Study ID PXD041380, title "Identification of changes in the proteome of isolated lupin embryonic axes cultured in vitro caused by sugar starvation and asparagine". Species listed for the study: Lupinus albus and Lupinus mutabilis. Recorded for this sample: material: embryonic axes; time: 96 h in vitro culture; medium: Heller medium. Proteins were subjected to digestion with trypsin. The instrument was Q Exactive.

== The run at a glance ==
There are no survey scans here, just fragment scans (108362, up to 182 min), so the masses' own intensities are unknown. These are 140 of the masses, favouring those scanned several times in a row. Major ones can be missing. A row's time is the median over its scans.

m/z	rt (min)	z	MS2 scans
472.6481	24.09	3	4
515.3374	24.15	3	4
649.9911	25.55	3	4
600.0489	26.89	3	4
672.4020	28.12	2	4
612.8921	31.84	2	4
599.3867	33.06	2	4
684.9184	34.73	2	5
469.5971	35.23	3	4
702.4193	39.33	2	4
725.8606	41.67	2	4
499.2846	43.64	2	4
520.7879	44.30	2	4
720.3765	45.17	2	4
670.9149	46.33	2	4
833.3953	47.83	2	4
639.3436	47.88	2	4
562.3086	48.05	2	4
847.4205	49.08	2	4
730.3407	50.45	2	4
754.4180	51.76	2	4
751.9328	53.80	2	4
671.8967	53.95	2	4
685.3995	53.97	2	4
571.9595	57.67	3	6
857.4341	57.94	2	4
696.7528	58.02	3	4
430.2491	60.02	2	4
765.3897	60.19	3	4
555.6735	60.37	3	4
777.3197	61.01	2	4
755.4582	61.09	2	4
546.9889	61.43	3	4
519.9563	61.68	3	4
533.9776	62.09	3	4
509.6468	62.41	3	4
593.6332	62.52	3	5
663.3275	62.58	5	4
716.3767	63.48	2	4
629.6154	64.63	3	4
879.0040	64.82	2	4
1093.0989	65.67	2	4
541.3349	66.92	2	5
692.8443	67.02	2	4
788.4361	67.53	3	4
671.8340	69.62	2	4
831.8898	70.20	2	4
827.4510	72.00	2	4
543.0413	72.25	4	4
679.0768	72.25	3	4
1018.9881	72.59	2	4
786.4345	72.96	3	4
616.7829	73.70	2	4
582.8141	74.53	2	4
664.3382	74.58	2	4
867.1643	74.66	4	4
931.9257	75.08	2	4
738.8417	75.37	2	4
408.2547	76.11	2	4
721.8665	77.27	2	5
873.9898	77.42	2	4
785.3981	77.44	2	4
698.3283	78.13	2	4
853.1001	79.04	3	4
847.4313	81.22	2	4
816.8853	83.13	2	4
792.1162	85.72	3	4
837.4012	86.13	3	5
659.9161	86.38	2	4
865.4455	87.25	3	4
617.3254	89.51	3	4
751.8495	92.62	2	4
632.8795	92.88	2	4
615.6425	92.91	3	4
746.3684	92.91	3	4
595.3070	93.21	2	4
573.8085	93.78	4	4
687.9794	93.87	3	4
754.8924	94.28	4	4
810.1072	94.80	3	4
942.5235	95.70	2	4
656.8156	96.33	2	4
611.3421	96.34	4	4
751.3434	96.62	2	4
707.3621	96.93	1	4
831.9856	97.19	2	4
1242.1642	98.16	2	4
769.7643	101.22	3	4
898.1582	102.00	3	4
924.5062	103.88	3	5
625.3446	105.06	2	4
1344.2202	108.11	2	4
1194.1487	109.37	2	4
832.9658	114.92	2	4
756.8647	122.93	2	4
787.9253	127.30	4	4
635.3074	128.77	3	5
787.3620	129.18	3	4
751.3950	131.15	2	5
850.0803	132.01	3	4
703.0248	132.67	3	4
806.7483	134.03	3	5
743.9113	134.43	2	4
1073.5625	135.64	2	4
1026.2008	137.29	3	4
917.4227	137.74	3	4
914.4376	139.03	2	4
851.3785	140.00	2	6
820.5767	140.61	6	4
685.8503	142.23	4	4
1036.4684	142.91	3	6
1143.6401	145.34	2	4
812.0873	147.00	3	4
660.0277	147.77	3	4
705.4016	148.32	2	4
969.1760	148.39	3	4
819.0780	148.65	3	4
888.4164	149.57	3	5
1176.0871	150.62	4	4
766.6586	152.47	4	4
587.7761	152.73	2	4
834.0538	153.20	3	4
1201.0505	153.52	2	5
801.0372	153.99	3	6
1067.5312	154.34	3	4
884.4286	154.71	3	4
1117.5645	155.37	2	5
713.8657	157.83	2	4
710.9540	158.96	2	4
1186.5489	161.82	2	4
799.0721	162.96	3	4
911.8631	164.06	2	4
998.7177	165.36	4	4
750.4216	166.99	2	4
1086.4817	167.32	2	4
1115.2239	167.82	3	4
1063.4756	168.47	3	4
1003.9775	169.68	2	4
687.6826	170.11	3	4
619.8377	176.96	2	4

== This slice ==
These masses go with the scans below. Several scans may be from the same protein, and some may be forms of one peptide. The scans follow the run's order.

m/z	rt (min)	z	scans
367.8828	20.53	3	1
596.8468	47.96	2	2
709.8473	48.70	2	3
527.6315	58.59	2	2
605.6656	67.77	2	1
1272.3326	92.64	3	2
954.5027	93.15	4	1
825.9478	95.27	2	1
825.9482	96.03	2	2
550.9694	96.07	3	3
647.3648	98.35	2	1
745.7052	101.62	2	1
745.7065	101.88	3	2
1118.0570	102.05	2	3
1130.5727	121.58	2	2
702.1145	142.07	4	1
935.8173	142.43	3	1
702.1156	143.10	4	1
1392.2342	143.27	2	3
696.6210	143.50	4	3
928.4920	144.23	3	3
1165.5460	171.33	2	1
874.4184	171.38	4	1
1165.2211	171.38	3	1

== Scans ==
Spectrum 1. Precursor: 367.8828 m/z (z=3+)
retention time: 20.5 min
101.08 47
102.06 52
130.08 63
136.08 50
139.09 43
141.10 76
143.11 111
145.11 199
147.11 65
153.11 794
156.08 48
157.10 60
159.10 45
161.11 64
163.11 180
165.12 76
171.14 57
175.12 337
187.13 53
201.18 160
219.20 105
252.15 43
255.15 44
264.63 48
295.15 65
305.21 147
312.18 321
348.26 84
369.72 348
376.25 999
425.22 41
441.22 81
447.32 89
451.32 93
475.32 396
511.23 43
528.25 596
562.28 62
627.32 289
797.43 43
Possible peptides:
#1 (itraq8)-AVVSEHR (0.99)
From: Putative CBS domain-containing protein (Lalb_Chr18g0053981, A0A6A5P2H8, Lupinus albus)
Fragment assignments: 175.12 y1, 264.63 y4^2, 295.15 y2-17, 305.21 tag ion, 312.18 y2, 348.26 a1, 376.25 b1, 441.22 y3, 447.32 a2, 475.32 b2, 511.23 y4-17, 528.25 y4, 627.32 y5

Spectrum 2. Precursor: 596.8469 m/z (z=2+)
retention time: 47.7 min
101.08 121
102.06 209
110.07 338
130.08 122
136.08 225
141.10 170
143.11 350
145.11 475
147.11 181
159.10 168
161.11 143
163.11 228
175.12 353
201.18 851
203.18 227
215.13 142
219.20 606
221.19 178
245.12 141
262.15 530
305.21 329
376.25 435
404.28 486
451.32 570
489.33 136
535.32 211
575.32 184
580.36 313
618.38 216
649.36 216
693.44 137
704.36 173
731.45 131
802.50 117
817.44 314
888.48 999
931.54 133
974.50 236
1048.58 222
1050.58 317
Possible peptides:
#1 (itraq8)-AIELAESR (0.99)
From: Alkaline/neutral invertase (Lalb_Chr02g0141891, A0A6A4QW59, Lupinus albus)
Fragment assignments: 175.12 y1, 262.15 y2, 305.21 tag ion, 376.25 b1, 489.33 b2, 575.32 y5, 618.38 b3, 704.36 y6, 802.50 b5, 817.44 y7, 931.54 b6

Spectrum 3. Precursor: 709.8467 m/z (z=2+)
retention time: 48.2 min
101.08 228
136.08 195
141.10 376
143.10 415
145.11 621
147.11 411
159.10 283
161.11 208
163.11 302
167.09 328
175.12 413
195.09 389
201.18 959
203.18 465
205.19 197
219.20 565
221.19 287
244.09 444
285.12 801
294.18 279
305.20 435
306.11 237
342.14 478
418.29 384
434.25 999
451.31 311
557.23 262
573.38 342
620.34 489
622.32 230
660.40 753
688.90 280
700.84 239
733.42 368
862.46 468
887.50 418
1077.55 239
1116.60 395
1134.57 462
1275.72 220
Possible peptides:
#1 (itraq8)-EWLESQGHE (0.99)
From: Formate dehydrogenase, mitochondrial (Lalb_Chr02g0160291, A0A6A5MS52, Lupinus albus)
Fragment assignments: 285.12 y2, 342.14 y3, 434.25 b1, 557.23 y5, 620.34 b2, 700.84 precursor-18^2, 733.42 b3, 862.46 b4, 1077.55 b6, 1134.57 b7

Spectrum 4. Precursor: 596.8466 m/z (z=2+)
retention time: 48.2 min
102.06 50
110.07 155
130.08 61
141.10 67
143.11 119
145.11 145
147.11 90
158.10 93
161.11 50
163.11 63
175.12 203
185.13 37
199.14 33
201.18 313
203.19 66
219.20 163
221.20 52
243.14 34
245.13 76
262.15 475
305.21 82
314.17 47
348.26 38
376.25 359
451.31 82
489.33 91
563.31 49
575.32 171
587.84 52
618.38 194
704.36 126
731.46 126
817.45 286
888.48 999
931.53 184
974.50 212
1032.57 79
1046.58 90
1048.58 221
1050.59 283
Same precursor as scan 2. Shared peaks include scan 2's b2, b3, b6, y1, y2, y5, y6 and y7.
Possible peptides:
#1 (itraq8)-AIELAESR (0.99)
From: Alkaline/neutral invertase (Lalb_Chr02g0141891, A0A6A4QW59, Lupinus albus)
Fragment assignments: 158.10 y1-17, 175.12 y1, 245.13 y2-17, 262.15 y2, 305.21 tag ion, 314.17 internal-ELA, 348.26 a1, 376.25 b1, 489.33 b2, 575.32 y5, 587.84 precursor-18^2, 618.38 b3, 704.36 y6, 731.46 b4, 817.45 y7, 931.53 b6

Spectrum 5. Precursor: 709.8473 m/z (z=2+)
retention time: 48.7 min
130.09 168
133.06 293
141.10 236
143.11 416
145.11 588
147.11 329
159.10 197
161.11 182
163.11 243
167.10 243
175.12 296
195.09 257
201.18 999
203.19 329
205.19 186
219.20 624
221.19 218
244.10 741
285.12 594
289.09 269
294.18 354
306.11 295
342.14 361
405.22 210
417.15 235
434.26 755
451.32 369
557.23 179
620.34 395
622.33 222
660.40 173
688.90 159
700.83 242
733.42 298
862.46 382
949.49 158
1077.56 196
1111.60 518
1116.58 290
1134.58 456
Same precursor as scan 3. Recurring here: that scan's b2, b3, b4, b6, b7, y2, y3 and y5.
Possible peptides:
#1 (itraq8)-EWLESQGHE (0.99)
From: Formate dehydrogenase, mitochondrial (Lalb_Chr02g0160291, A0A6A5MS52, Lupinus albus)
Fragment assignments: 285.12 y2, 342.14 y3, 434.26 b1, 557.23 y5, 620.34 b2, 700.83 precursor-18^2, 733.42 b3, 862.46 b4, 949.49 b5, 1077.56 b6, 1116.58 b7-18, 1134.58 b7

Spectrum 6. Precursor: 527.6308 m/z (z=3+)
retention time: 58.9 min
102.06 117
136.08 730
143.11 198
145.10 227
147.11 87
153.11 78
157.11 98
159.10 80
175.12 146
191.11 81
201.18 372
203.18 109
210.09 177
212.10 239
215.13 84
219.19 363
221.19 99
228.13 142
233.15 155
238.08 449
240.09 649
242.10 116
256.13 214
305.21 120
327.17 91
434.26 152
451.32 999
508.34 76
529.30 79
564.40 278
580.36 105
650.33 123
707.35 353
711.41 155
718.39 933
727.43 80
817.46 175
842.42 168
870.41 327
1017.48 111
Possible peptides:
#1 (itraq8)-ETDGYFIK(itraq8) (0.99)
From: Glucose-1-phosphate adenylyltransferase (Lalb_Chr04g0247361, A0A6A5M864, Lupinus albus)
Fragment assignments: 305.21 tag ion, 434.26 b1, 451.32 y1, 564.40 y2, 650.33 b3, 707.35 b4, 842.42 a5, 870.41 b5, 1017.48 b6

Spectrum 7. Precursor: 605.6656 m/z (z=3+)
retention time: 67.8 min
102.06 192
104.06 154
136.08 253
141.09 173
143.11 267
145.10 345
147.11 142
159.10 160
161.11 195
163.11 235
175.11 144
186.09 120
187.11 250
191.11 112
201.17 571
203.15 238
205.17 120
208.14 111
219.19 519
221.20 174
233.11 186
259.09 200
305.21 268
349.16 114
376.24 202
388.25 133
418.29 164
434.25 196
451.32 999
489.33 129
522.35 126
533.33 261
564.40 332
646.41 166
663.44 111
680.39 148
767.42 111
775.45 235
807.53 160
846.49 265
Possible peptides:
#1 (itraq8)-EVIEAMASNN(deam)K(itraq8) (0.85)
#2 (itraq8)-EVIEAMASN(deam)NK(itraq8) (0.15)
From: Malic enzyme (Lalb_Chr09g0331521, A0A6A4Q0V2, Lupinus albus)
Fragment assignments under the best match: 305.21 tag ion, 434.25 b1, 451.32 y1, 533.33 b2, 646.41 b3, 680.39 y3, 767.42 y4, 775.45 b4, 846.49 b5

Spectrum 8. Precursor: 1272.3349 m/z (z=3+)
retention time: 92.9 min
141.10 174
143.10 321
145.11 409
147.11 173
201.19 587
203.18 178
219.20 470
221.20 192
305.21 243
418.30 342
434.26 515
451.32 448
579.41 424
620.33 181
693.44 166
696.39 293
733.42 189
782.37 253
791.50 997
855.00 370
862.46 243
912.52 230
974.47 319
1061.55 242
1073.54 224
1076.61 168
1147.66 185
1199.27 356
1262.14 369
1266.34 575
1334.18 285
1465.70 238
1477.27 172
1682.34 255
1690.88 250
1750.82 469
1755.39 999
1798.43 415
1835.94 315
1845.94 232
Against scan 5, the neutral mass is about 2396.30 Da heavier. Shared peaks include that scan's b1, b2, b3 and b4.
Possible peptides:
#1 (itraq8)-EWLESQGHEYIVTDDK(itraq8)EGPNSVLEK(itraq8) (0.90)
From: Formate dehydrogenase, mitochondrial (Lalb_Chr02g0160291, A0A6A5MS52, Lupinus albus)
Fragment assignments: 305.21 tag ion, 434.26 b1, 451.32 y1, 620.33 b2, 693.44 y3, 733.42 b3, 782.37 b10^2, 855.00 y10^2, 862.46 b4, 912.52 y11^2, 1147.66 y8, 1266.34 precursor-18^3, 1477.27 y21^2

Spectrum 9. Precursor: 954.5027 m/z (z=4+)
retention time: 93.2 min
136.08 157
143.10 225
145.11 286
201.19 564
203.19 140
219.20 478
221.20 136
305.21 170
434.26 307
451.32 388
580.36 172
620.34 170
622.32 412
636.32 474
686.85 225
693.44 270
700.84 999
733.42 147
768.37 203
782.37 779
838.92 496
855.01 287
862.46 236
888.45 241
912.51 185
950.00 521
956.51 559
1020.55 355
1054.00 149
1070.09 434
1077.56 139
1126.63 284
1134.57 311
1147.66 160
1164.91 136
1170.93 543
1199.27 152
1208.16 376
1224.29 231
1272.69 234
Same neutral mass as scan 8, at another charge and at about the same time. Shared peaks include that scan's b3, b4, b10^2, y1, y3, y8, y10^2 and y11^2.
Possible peptides:
#1 (itraq8)-EWLESQGHEYIVTDDK(itraq8)EGPNSVLEK(itraq8) (0.99)
From: Formate dehydrogenase, mitochondrial (Lalb_Chr02g0160291, A0A6A5MS52, Lupinus albus)
Fragment assignments: 136.08 immonium Y, 305.21 tag ion, 434.26 b1, 451.32 y1, 580.36 y2, 620.34 b2, 636.32 b8^2, 693.44 y3, 700.84 b9^2, 733.42 b3, 782.37 b10^2, 838.92 b11^2, 855.01 y10^2, 862.46 b4, 888.45 b12^2, 912.51 y11^2, 950.00 precursor-18^4, 1020.55 y13^2, 1054.00 b15^2, 1070.09 y14^2, 1077.56 b6, 1126.63 y15^2, 1134.57 b7, 1147.66 y8, 1208.16 y16^2, 1272.69 y17^2

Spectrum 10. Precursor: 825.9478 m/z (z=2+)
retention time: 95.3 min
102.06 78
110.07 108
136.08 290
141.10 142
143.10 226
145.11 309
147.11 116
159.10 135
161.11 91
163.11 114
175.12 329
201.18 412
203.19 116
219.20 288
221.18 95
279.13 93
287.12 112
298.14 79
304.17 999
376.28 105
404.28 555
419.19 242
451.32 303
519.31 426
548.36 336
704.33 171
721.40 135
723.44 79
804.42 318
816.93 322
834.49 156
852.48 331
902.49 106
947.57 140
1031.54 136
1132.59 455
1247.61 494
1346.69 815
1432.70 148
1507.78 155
Possible peptides:
#1 (itraq8)-VDTTILGLDDER (0.99)
From: Glucose-1-phosphate adenylyltransferase (Lalb_Chr04g0247361, A0A6A5M864, Lupinus albus)
Fragment assignments: 175.12 y1, 404.28 b1, 419.19 y3, 519.31 b2, 704.33 y6, 721.40 b4, 834.49 b5, 947.57 b6, 1031.54 y9, 1132.59 y10, 1247.61 y11

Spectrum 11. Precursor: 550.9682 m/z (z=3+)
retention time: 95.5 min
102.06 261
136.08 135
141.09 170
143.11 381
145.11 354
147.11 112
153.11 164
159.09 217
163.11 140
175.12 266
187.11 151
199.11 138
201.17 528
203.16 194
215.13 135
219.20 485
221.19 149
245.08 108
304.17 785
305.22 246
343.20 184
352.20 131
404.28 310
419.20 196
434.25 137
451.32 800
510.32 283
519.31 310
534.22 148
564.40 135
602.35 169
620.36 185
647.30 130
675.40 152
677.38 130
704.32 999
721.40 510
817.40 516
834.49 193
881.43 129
The same neutral mass as scan 10, at another charge and at about the same time. Recurring here: that scan's b1, b2, b4, b5, y1 and y6.
Possible peptides:
#1 (itraq8)-VDTTILGLDDER (0.99)
From: Glucose-1-phosphate adenylyltransferase (Lalb_Chr04g0247361, A0A6A5M864, Lupinus albus)
Fragment assignments: 175.12 y1, 404.28 b1, 519.31 b2, 534.22 y4, 602.35 b3-18, 620.36 b3, 647.30 y5, 704.32 y6, 721.40 b4, 817.40 y7, 834.49 b5

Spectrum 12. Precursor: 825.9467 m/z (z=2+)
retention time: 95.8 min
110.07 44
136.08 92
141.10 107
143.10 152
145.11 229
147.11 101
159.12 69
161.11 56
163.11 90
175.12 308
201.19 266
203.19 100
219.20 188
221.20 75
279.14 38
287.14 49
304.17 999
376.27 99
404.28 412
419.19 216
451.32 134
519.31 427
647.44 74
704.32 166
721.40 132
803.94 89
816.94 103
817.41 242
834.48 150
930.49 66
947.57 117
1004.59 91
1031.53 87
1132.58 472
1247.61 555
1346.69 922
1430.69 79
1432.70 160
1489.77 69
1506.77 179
Same precursor as scan 10. The peaks in common include that scan's b5, b6, y1, y3, y6, y9, y10 and y11.
Possible peptides:
#1 (itraq8)-VDTTILGLDDER (0.99)
From: Glucose-1-phosphate adenylyltransferase (Lalb_Chr04g0247361, A0A6A5M864, Lupinus albus)
Fragment assignments: 175.12 y1, 287.14 y2-17, 404.28 b1, 419.19 y3, 519.31 b2, 704.32 y6, 721.40 b4, 816.94 precursor-18^2, 817.41 y7, 834.48 b5, 930.49 y8, 947.57 b6, 1004.59 b7, 1031.53 y9, 1132.58 y10, 1247.61 y11

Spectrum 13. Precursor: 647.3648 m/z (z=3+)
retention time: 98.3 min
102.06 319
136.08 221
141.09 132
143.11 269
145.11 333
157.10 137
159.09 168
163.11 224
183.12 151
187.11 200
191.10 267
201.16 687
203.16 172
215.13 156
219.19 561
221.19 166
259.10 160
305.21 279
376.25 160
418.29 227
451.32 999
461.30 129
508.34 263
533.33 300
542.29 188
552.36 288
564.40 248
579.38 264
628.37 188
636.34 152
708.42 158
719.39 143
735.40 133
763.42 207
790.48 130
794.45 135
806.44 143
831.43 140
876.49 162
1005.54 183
Possible peptides:
#1 (itraq8)-LDSE(me)LENELGAK(itraq8) (0.80)
#2 (itraq8)-LD(me)SELENELGAK(itraq8) (0.05)
#3 another sequence or form (0.15)
From: Formate dehydrogenase, mitochondrial (Lalb_Chr02g0160291, A0A6A5MS52, Lupinus albus)
Fragment assignments under the best match: 418.29 b1, 451.32 y1, 533.33 b2, 579.38 y3, 763.42 b4, 876.49 b5, 1005.54 b6

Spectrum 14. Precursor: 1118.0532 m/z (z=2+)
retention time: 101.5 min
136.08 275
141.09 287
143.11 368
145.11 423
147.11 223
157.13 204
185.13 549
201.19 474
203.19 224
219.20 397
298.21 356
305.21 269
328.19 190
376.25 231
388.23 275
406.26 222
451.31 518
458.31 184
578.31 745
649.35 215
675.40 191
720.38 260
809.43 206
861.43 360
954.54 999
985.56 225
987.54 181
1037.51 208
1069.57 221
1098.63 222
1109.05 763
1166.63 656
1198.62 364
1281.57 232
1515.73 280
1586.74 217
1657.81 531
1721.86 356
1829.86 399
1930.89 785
Possible peptides:
#1 (itraq8)-TGDAATTDEDGYYIILGR (0.90)
From: Malonate--CoA ligase (LLUT_LOCUS27068, A0AAV1XYP2, Lupinus luteus)
Fragment assignments: 136.08 immonium Y, 305.21 tag ion, 406.26 b1, 458.31 y4, 578.31 b3, 649.35 b4, 720.38 b5, 954.54 y8, 1037.51 b8, 1069.57 y9, 1109.05 precursor-18^2, 1198.62 y10, 1281.57 b10, 1515.73 y13, 1657.81 y15, 1829.86 y17

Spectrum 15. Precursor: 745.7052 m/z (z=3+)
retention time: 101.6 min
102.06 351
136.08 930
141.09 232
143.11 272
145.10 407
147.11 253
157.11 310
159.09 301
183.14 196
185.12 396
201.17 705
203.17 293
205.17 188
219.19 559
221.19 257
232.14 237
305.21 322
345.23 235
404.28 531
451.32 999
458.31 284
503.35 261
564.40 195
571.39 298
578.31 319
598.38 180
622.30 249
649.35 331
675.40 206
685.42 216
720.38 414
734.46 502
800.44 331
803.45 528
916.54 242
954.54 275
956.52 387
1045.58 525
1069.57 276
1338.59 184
Same neutral mass as scan 14, at another charge and at about the same time. The peaks in common include scan 14's b3, b4, b5, y4, y8 and y9.
Possible peptides:
#1 (itraq8)-TGDAATTDEDGYYIILGR (0.99)
From: Malonate--CoA ligase (LLUT_LOCUS27068, A0AAV1XYP2, Lupinus luteus)
Fragment assignments: 136.08 immonium Y, 157.11 y1-18, 232.14 y2, 305.21 tag ion, 345.23 y3, 458.31 y4, 571.39 y5, 578.31 b3, 649.35 b4, 720.38 b5, 734.46 y6, 954.54 y8, 1069.57 y9, 1338.59 b11

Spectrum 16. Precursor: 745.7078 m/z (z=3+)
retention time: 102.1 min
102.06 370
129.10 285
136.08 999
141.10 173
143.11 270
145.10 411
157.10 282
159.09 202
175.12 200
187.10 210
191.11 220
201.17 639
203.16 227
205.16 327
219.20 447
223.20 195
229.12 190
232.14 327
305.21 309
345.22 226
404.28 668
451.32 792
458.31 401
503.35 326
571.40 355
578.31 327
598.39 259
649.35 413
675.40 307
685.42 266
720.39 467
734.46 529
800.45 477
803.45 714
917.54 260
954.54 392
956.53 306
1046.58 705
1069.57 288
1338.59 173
Same precursor as scan 15. The peaks in common include that scan's b11, y2, y3, y4, y5, y6, y8 and y9.
Possible peptides:
#1 (itraq8)-TGDAATTDEDGYYIILGR (0.99)
From: Malonate--CoA ligase (LLUT_LOCUS27068, A0AAV1XYP2, Lupinus luteus)
Fragment assignments: 136.08 immonium Y, 175.12 y1, 232.14 y2, 305.21 tag ion, 345.22 y3, 458.31 y4, 571.40 y5, 578.31 b3, 649.35 b4, 720.39 b5, 734.46 y6, 954.54 y8, 1069.57 y9, 1338.59 b11

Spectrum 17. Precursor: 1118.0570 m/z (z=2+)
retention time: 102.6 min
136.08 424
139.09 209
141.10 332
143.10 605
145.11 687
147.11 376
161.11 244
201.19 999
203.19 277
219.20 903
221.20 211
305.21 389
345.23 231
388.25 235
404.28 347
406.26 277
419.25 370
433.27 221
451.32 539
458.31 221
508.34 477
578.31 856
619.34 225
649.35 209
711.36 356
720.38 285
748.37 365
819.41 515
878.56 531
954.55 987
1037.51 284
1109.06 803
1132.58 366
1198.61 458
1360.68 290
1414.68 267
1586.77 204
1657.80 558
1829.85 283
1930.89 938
Same neutral mass as scan 16, at another charge and at about the same time. Recurring here: scan 16's b3, b4, b5, y3, y4 and y8.
Possible peptides:
#1 (itraq8)-TGDAATTDEDGYYIILGR (0.99)
From: Malonate--CoA ligase (LLUT_LOCUS27068, A0AAV1XYP2, Lupinus luteus)
Fragment assignments: 136.08 immonium Y, 305.21 tag ion, 345.23 y3, 406.26 b1, 458.31 y4, 578.31 b3, 649.35 b4, 720.38 b5, 954.55 y8, 1037.51 b8, 1109.06 precursor-18^2, 1198.61 y10, 1414.68 y12, 1586.77 y14, 1657.80 y15, 1829.85 y17

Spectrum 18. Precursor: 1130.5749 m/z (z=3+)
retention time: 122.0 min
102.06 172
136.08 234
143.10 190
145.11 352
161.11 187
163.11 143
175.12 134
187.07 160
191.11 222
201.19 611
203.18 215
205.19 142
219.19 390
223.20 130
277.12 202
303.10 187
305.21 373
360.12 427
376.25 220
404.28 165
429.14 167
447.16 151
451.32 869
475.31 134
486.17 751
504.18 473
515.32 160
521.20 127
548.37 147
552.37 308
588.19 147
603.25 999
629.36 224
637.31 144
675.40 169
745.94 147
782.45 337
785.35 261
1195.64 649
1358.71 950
Possible peptides: no confident match

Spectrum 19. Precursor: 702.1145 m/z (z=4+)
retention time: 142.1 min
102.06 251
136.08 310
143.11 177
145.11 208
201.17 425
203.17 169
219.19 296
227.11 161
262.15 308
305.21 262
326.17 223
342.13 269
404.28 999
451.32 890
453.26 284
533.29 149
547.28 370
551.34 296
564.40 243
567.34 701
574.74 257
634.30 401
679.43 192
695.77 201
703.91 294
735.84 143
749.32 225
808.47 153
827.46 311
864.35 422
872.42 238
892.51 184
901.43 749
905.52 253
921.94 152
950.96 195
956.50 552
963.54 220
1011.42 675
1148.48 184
Possible peptides:
#1 (itraq8)-VYPLDAVFDNPEDVPEDIK(itraq8), carrying a sodium ion in place of a proton (+21.982 Da) at an undetermined site (0.90)
From: Enoyl-[acyl-carrier-protein] reductase [NADH], chloroplastic (Lalb_Chr03g0024781, A0A6A5PJT6, Lupinus albus)
Fragment assignments: 326.17 internal-PLD, 342.13 internal-PED, 404.28 b1, 451.32 y1, 453.26 y5^2, 564.40 y2, 567.34 b2, 679.43 y3, 808.47 y4, 872.42 y12^2, 892.51 b5, 905.52 y5, 963.54 b6

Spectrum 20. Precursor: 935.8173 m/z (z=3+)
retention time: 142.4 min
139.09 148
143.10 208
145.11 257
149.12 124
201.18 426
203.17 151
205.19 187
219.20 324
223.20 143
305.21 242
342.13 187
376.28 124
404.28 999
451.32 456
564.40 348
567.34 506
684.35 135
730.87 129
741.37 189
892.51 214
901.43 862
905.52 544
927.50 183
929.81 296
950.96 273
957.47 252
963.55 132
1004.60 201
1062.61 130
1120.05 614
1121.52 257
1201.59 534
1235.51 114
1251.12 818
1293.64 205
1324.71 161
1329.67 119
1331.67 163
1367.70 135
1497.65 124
The same neutral mass as scan 19, in a different charge state and at about the same time. A modification may sit on another residue here, which would move the fragments between the two sites. Shared peaks include that scan's b1, b2, b5, b6, y1, y2 and y5.
Possible peptides:
#1 (itraq8)-VYPLDAVFDNPEDVPEDIK(itraq8) and a sodium ion in place of a proton (+21.982 Da), position not fixed by the fragments (0.90)
From: Enoyl-[acyl-carrier-protein] reductase [NADH], chloroplastic (Lalb_Chr03g0024781, A0A6A5PJT6, Lupinus albus)
Fragment assignments: 305.21 tag ion, 376.28 a1, 404.28 b1, 451.32 y1, 564.40 y2, 567.34 b2, 684.35 y9^2, 741.37 y10^2, 892.51 b5, 905.52 y5, 929.81 precursor-18^3, 957.47 y14^2, 963.55 b6, 1004.60 y6, 1062.61 b7, 1120.05 y17^2, 1201.59 y18^2, 1324.71 b9, 1367.70 y9

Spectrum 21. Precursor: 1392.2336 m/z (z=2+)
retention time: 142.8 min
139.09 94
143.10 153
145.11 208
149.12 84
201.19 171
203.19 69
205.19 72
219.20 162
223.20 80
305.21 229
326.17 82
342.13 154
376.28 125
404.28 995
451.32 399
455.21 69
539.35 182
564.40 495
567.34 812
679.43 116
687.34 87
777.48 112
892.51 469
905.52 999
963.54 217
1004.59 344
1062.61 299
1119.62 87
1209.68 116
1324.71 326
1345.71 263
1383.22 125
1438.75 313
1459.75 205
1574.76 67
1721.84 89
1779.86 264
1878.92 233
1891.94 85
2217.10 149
Compared with scan 19, this peptide measures about 21.98 Da lighter. Recurring here: scan 19's b1, b2, b5, b6, y1, y2, y3 and y5.
Possible peptides:
#1 (itraq8)-VYPLDAVFDNPEDVPEDIK(itraq8) (0.99)
From: Enoyl-[acyl-carrier-protein] reductase [NADH], chloroplastic (Lalb_Chr03g0024781, A0A6A5PJT6, Lupinus albus)
Fragment assignments: 305.21 tag ion, 326.17 internal-PLD, 342.13 internal-PED, 376.28 a1, 404.28 b1, 451.32 y1, 455.21 internal-PEDI, 539.35 a2, 564.40 y2, 567.34 b2, 679.43 y3, 777.48 b4, 892.51 b5, 905.52 y5, 963.54 b6, 1004.59 y6, 1062.61 b7, 1119.62 y7, 1209.68 b8, 1324.71 b9, 1345.71 y9, 1383.22 precursor-18^2, 1438.75 b10, 1459.75 y10, 1721.84 y12, 1779.86 b13, 1878.92 b14, 1891.94 y14, 2217.10 y17

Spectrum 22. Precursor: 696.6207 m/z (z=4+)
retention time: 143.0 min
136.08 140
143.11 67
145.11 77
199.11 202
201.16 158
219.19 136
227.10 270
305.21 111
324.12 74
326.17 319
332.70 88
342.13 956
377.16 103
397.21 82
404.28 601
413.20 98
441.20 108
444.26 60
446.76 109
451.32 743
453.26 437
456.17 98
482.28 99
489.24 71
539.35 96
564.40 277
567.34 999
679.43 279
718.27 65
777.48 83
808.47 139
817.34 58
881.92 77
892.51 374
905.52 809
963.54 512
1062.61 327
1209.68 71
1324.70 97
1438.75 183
The same neutral mass as scan 21, in a different charge state and at about the same time. The peaks in common include scan 21's b7, b8, b9, b10, y1, y2, y3 and y5.
Possible peptides:
#1 (itraq8)-VYPLDAVFDNPEDVPEDIK(itraq8) (0.99)
From: Enoyl-[acyl-carrier-protein] reductase [NADH], chloroplastic (Lalb_Chr03g0024781, A0A6A5PJT6, Lupinus albus)
Fragment assignments: 136.08 immonium Y, 397.21 internal-PLDA, 404.28 b1, 444.26 y5-18^2, 451.32 y1, 453.26 y5^2, 456.17 internal-DNPE, 539.35 a2, 564.40 y2, 567.34 b2, 679.43 y3, 777.48 b4, 808.47 y4, 892.51 b5, 905.52 y5, 963.54 b6, 1062.61 b7, 1209.68 b8, 1324.70 b9, 1438.75 b10

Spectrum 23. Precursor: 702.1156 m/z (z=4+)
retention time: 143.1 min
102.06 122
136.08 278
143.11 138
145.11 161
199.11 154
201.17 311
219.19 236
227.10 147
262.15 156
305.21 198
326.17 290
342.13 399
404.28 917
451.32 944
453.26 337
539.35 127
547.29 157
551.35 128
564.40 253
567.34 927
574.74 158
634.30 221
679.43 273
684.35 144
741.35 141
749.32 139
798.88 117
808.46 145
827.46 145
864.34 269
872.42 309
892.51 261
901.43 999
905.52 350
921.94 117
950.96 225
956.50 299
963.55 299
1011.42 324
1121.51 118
The same neutral mass as scan 20, in a different charge state. A modification may sit on another residue here, which would move the fragments between the two sites. Shared peaks include that scan's b1, b2, b5, b6, y1, y2 and y5.
Possible peptides:
#1 (itraq8)-VYPLDAVFDNPEDVPEDIK(itraq8) plus a sodium ion in place of a proton (+21.982 Da), site not determined (0.90)
From: Enoyl-[acyl-carrier-protein] reductase [NADH], chloroplastic (Lalb_Chr03g0024781, A0A6A5PJT6, Lupinus albus)
Fragment assignments: 305.21 tag ion, 404.28 b1, 451.32 y1, 453.26 y5^2, 539.35 a2, 564.40 y2, 567.34 b2, 679.43 y3, 798.88 y11^2, 872.42 y12^2, 892.51 b5, 905.52 y5, 963.55 b6

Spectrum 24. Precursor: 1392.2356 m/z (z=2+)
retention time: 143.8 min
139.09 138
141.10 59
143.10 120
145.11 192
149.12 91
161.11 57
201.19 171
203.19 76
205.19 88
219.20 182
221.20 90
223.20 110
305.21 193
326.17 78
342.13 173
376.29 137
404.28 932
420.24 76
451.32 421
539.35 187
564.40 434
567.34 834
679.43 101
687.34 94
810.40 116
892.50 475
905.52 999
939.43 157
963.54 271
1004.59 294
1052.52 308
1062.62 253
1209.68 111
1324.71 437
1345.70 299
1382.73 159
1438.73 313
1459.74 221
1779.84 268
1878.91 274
Same neutral mass as scan 22, in a different charge state. The peaks in common include scan 22's b7, b8, b9, b10, y1, y2, y3 and y5.
Possible peptides:
#1 (itraq8)-VYPLDAVFDNPEDVPEDIK(itraq8) (0.99)
From: Enoyl-[acyl-carrier-protein] reductase [NADH], chloroplastic (Lalb_Chr03g0024781, A0A6A5PJT6, Lupinus albus)
Fragment assignments: 305.21 tag ion, 376.29 a1, 404.28 b1, 451.32 y1, 539.35 a2, 564.40 y2, 567.34 b2, 679.43 y3, 892.50 b5, 905.52 y5, 963.54 b6, 1004.59 y6, 1062.62 b7, 1209.68 b8, 1324.71 b9, 1345.70 y9, 1438.73 b10, 1459.74 y10, 1779.84 b13, 1878.91 b14

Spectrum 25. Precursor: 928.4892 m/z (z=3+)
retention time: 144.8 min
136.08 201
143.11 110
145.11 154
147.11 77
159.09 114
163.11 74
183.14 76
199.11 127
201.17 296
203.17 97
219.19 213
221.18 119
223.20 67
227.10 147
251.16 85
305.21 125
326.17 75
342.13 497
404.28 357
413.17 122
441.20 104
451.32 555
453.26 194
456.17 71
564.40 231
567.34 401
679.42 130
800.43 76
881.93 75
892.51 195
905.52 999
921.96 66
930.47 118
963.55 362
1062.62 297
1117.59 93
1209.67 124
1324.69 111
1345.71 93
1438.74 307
Same neutral mass as scan 21, in a different charge state, but 2 min later. The peaks in common include that scan's b8, b9, b10, y1, y2, y3, y5 and y9.
Possible peptides:
#1 (itraq8)-VYPLDAVFDNPEDVPEDIK(itraq8) (0.99)
From: Enoyl-[acyl-carrier-protein] reductase [NADH], chloroplastic (Lalb_Chr03g0024781, A0A6A5PJT6, Lupinus albus)
Fragment assignments: 136.08 immonium Y, 305.21 tag ion, 404.28 b1, 441.20 internal-PEDV, 451.32 y1, 453.26 y5^2, 456.17 internal-DNPE, 564.40 y2, 567.34 b2, 679.42 y3, 892.51 b5, 905.52 y5, 963.55 b6, 1062.62 b7, 1209.67 b8, 1324.69 b9, 1345.71 y9, 1438.74 b10

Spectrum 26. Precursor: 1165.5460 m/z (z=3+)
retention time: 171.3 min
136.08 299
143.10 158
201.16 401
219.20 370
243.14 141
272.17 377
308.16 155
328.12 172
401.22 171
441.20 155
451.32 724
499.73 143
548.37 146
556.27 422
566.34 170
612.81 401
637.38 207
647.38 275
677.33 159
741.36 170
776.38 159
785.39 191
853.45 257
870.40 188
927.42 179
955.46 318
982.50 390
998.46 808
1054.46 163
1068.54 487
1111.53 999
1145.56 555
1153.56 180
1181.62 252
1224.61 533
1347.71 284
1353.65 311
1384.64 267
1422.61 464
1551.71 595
Possible peptides:
#1 (itraq8)-SC(mmts)ISEGAIIEDTLLM(ox)GADYYETDADK(itraq8) via the M+1 peak (0.90)
From: Glucose-1-phosphate adenylyltransferase (Lalb_Chr04g0247361, A0A6A5M864, Lupinus albus)
Fragment assignments: 451.32 y1, 566.34 y2, 637.38 y3, 741.36 b4, 853.45 y5, 870.40 b5, 927.42 b6, 982.50 y6, 998.46 b7, 1111.53 b8, 1145.56 y7, 1551.71 y11

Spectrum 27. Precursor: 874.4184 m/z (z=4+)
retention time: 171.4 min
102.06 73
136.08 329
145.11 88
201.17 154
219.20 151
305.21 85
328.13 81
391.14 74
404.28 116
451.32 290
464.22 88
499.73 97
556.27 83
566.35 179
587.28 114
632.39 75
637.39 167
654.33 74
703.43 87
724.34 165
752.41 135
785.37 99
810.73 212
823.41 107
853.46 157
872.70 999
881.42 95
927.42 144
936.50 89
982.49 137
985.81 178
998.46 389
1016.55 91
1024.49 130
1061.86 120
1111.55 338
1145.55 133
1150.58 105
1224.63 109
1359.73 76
Possible peptides:
#1 (itraq8)-SC(mmts)ISEGAIIEDTLLM(ox)GADYYETDADK(itraq8) via the M+1 peak (0.90)
From: Glucose-1-phosphate adenylyltransferase (Lalb_Chr04g0247361, A0A6A5M864, Lupinus albus)
Fragment assignments: 136.08 immonium Y, 305.21 tag ion, 451.32 y1, 566.35 y2, 637.39 y3, 654.33 b3, 752.41 y4, 853.46 y5, 927.42 b6, 982.49 y6, 998.46 b7, 1111.55 b8, 1224.63 b9

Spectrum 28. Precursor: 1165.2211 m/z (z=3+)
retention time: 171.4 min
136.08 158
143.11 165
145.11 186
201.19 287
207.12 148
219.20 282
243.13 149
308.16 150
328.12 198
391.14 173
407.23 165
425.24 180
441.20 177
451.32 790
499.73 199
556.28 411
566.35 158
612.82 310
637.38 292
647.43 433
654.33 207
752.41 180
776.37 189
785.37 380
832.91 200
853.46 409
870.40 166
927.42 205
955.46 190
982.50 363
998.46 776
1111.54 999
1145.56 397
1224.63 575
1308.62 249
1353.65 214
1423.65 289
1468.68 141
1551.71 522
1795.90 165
Possible peptides:
#1 (itraq8)-SC(mmts)ISEGAIIEDTLLM(ox)GADYYETDADK(itraq8) (0.99)
From: Glucose-1-phosphate adenylyltransferase (Lalb_Chr04g0247361, A0A6A5M864, Lupinus albus)
Fragment assignments: 136.08 immonium Y, 243.13 internal-IE, 451.32 y1, 566.35 y2, 637.38 y3, 654.33 b3, 752.41 y4, 853.46 y5, 870.40 b5, 927.42 b6, 982.50 y6, 998.46 b7, 1111.54 b8, 1145.56 y7, 1224.63 b9, 1308.62 y8, 1353.65 b10, 1423.65 y9, 1468.68 b11, 1551.71 y11, 1795.90 b14

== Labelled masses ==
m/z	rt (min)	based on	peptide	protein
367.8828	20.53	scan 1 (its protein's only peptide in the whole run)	(itraq8)-AVVSEHR	Putative CBS domain-containing protein (A0A6A5P2H8) (rests on one peptide)
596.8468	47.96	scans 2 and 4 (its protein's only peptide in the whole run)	(itraq8)-AIELAESR	Alkaline/neutral invertase (A0A6A4QW59) (rests on one peptide)
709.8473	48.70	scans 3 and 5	(itraq8)-EWLESQGHE	Formate dehydrogenase, mitochondrial (A0A6A5MS52)
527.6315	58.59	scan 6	(itraq8)-ETDGYFIK(itraq8)	Glucose-1-phosphate adenylyltransferase (A0A6A5M864)
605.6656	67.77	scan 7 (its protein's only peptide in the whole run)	(itraq8)-EVIEAMASNN(deam)K(itraq8) (site uncertain)	Malic enzyme (A0A6A4Q0V2) (rests on one peptide)
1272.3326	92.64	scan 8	(itraq8)-EWLESQGHEYIVTDDK(itraq8)EGPNSVLEK(itraq8)	Formate dehydrogenase, mitochondrial (A0A6A5MS52)
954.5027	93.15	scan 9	(itraq8)-EWLESQGHEYIVTDDK(itraq8)EGPNSVLEK(itraq8)	Formate dehydrogenase, mitochondrial (A0A6A5MS52)
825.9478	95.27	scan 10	(itraq8)-VDTTILGLDDER	Glucose-1-phosphate adenylyltransferase (A0A6A5M864)
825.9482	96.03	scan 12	(itraq8)-VDTTILGLDDER	Glucose-1-phosphate adenylyltransferase (A0A6A5M864)
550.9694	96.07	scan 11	(itraq8)-VDTTILGLDDER	Glucose-1-phosphate adenylyltransferase (A0A6A5M864)
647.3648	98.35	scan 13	(itraq8)-LDSE(me)LENELGAK(itraq8) (site uncertain)	Formate dehydrogenase, mitochondrial (A0A6A5MS52)
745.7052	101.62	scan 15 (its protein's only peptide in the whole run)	(itraq8)-TGDAATTDEDGYYIILGR	Malonate--CoA ligase (A0AAV1XYP2) (rests on one peptide)
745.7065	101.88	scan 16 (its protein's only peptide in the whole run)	(itraq8)-TGDAATTDEDGYYIILGR	Malonate--CoA ligase (A0AAV1XYP2) (rests on one peptide)
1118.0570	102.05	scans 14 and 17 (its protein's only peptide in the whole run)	(itraq8)-TGDAATTDEDGYYIILGR	Malonate--CoA ligase (A0AAV1XYP2) (rests on one peptide)
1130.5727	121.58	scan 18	unknown	-
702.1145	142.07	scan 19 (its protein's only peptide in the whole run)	(itraq8)-VYPLDAVFDNPEDVPEDIK(itraq8) and a sodium ion in place of a proton (+21.982 Da), position not fixed by the fragments	Enoyl-[acyl-carrier-protein] reductase [NADH], chloroplastic (A0A6A5PJT6) (rests on one peptide)
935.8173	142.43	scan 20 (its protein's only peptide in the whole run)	(itraq8)-VYPLDAVFDNPEDVPEDIK(itraq8), carrying a sodium ion in place of a proton (+21.982 Da) at an undetermined site	Enoyl-[acyl-carrier-protein] reductase [NADH], chloroplastic (A0A6A5PJT6) (rests on one peptide)
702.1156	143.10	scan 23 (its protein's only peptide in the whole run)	(itraq8)-VYPLDAVFDNPEDVPEDIK(itraq8) and a sodium ion in place of a proton (+21.982 Da), position not fixed by the fragments	Enoyl-[acyl-carrier-protein] reductase [NADH], chloroplastic (A0A6A5PJT6) (rests on one peptide)
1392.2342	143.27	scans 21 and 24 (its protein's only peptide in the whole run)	(itraq8)-VYPLDAVFDNPEDVPEDIK(itraq8)	Enoyl-[acyl-carrier-protein] reductase [NADH], chloroplastic (A0A6A5PJT6) (rests on one peptide)
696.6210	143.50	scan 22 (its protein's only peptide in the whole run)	(itraq8)-VYPLDAVFDNPEDVPEDIK(itraq8)	Enoyl-[acyl-carrier-protein] reductase [NADH], chloroplastic (A0A6A5PJT6) (rests on one peptide)
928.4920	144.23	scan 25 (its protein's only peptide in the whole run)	(itraq8)-VYPLDAVFDNPEDVPEDIK(itraq8)	Enoyl-[acyl-carrier-protein] reductase [NADH], chloroplastic (A0A6A5PJT6) (rests on one peptide)
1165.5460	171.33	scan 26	(itraq8)-SC(mmts)ISEGAIIEDTLLM(ox)GADYYETDADK(itraq8) via the M+1 peak	Glucose-1-phosphate adenylyltransferase (A0A6A5M864)
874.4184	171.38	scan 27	(itraq8)-SC(mmts)ISEGAIIEDTLLM(ox)GADYYETDADK(itraq8) via the M+1 peak	Glucose-1-phosphate adenylyltransferase (A0A6A5M864)
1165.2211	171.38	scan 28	(itraq8)-SC(mmts)ISEGAIIEDTLLM(ox)GADYYETDADK(itraq8)	Glucose-1-phosphate adenylyltransferase (A0A6A5M864)

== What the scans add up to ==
- Scans 3, 5, 8, 9 and 13: 3 peptides of Formate dehydrogenase, mitochondrial (Lalb_Chr02g0160291, A0A6A5MS52, Lupinus albus). These scans cover residues 67-91 and 231-242 of its 384 residues.
- Scans 6, 10, 11, 12, 26, 27 and 28: 3 peptides of Glucose-1-phosphate adenylyltransferase (Lalb_Chr04g0247361, A0A6A5M864, Lupinus albus). These scans cover residues 273-284, 417-442 and 490-497 of its 515 residues.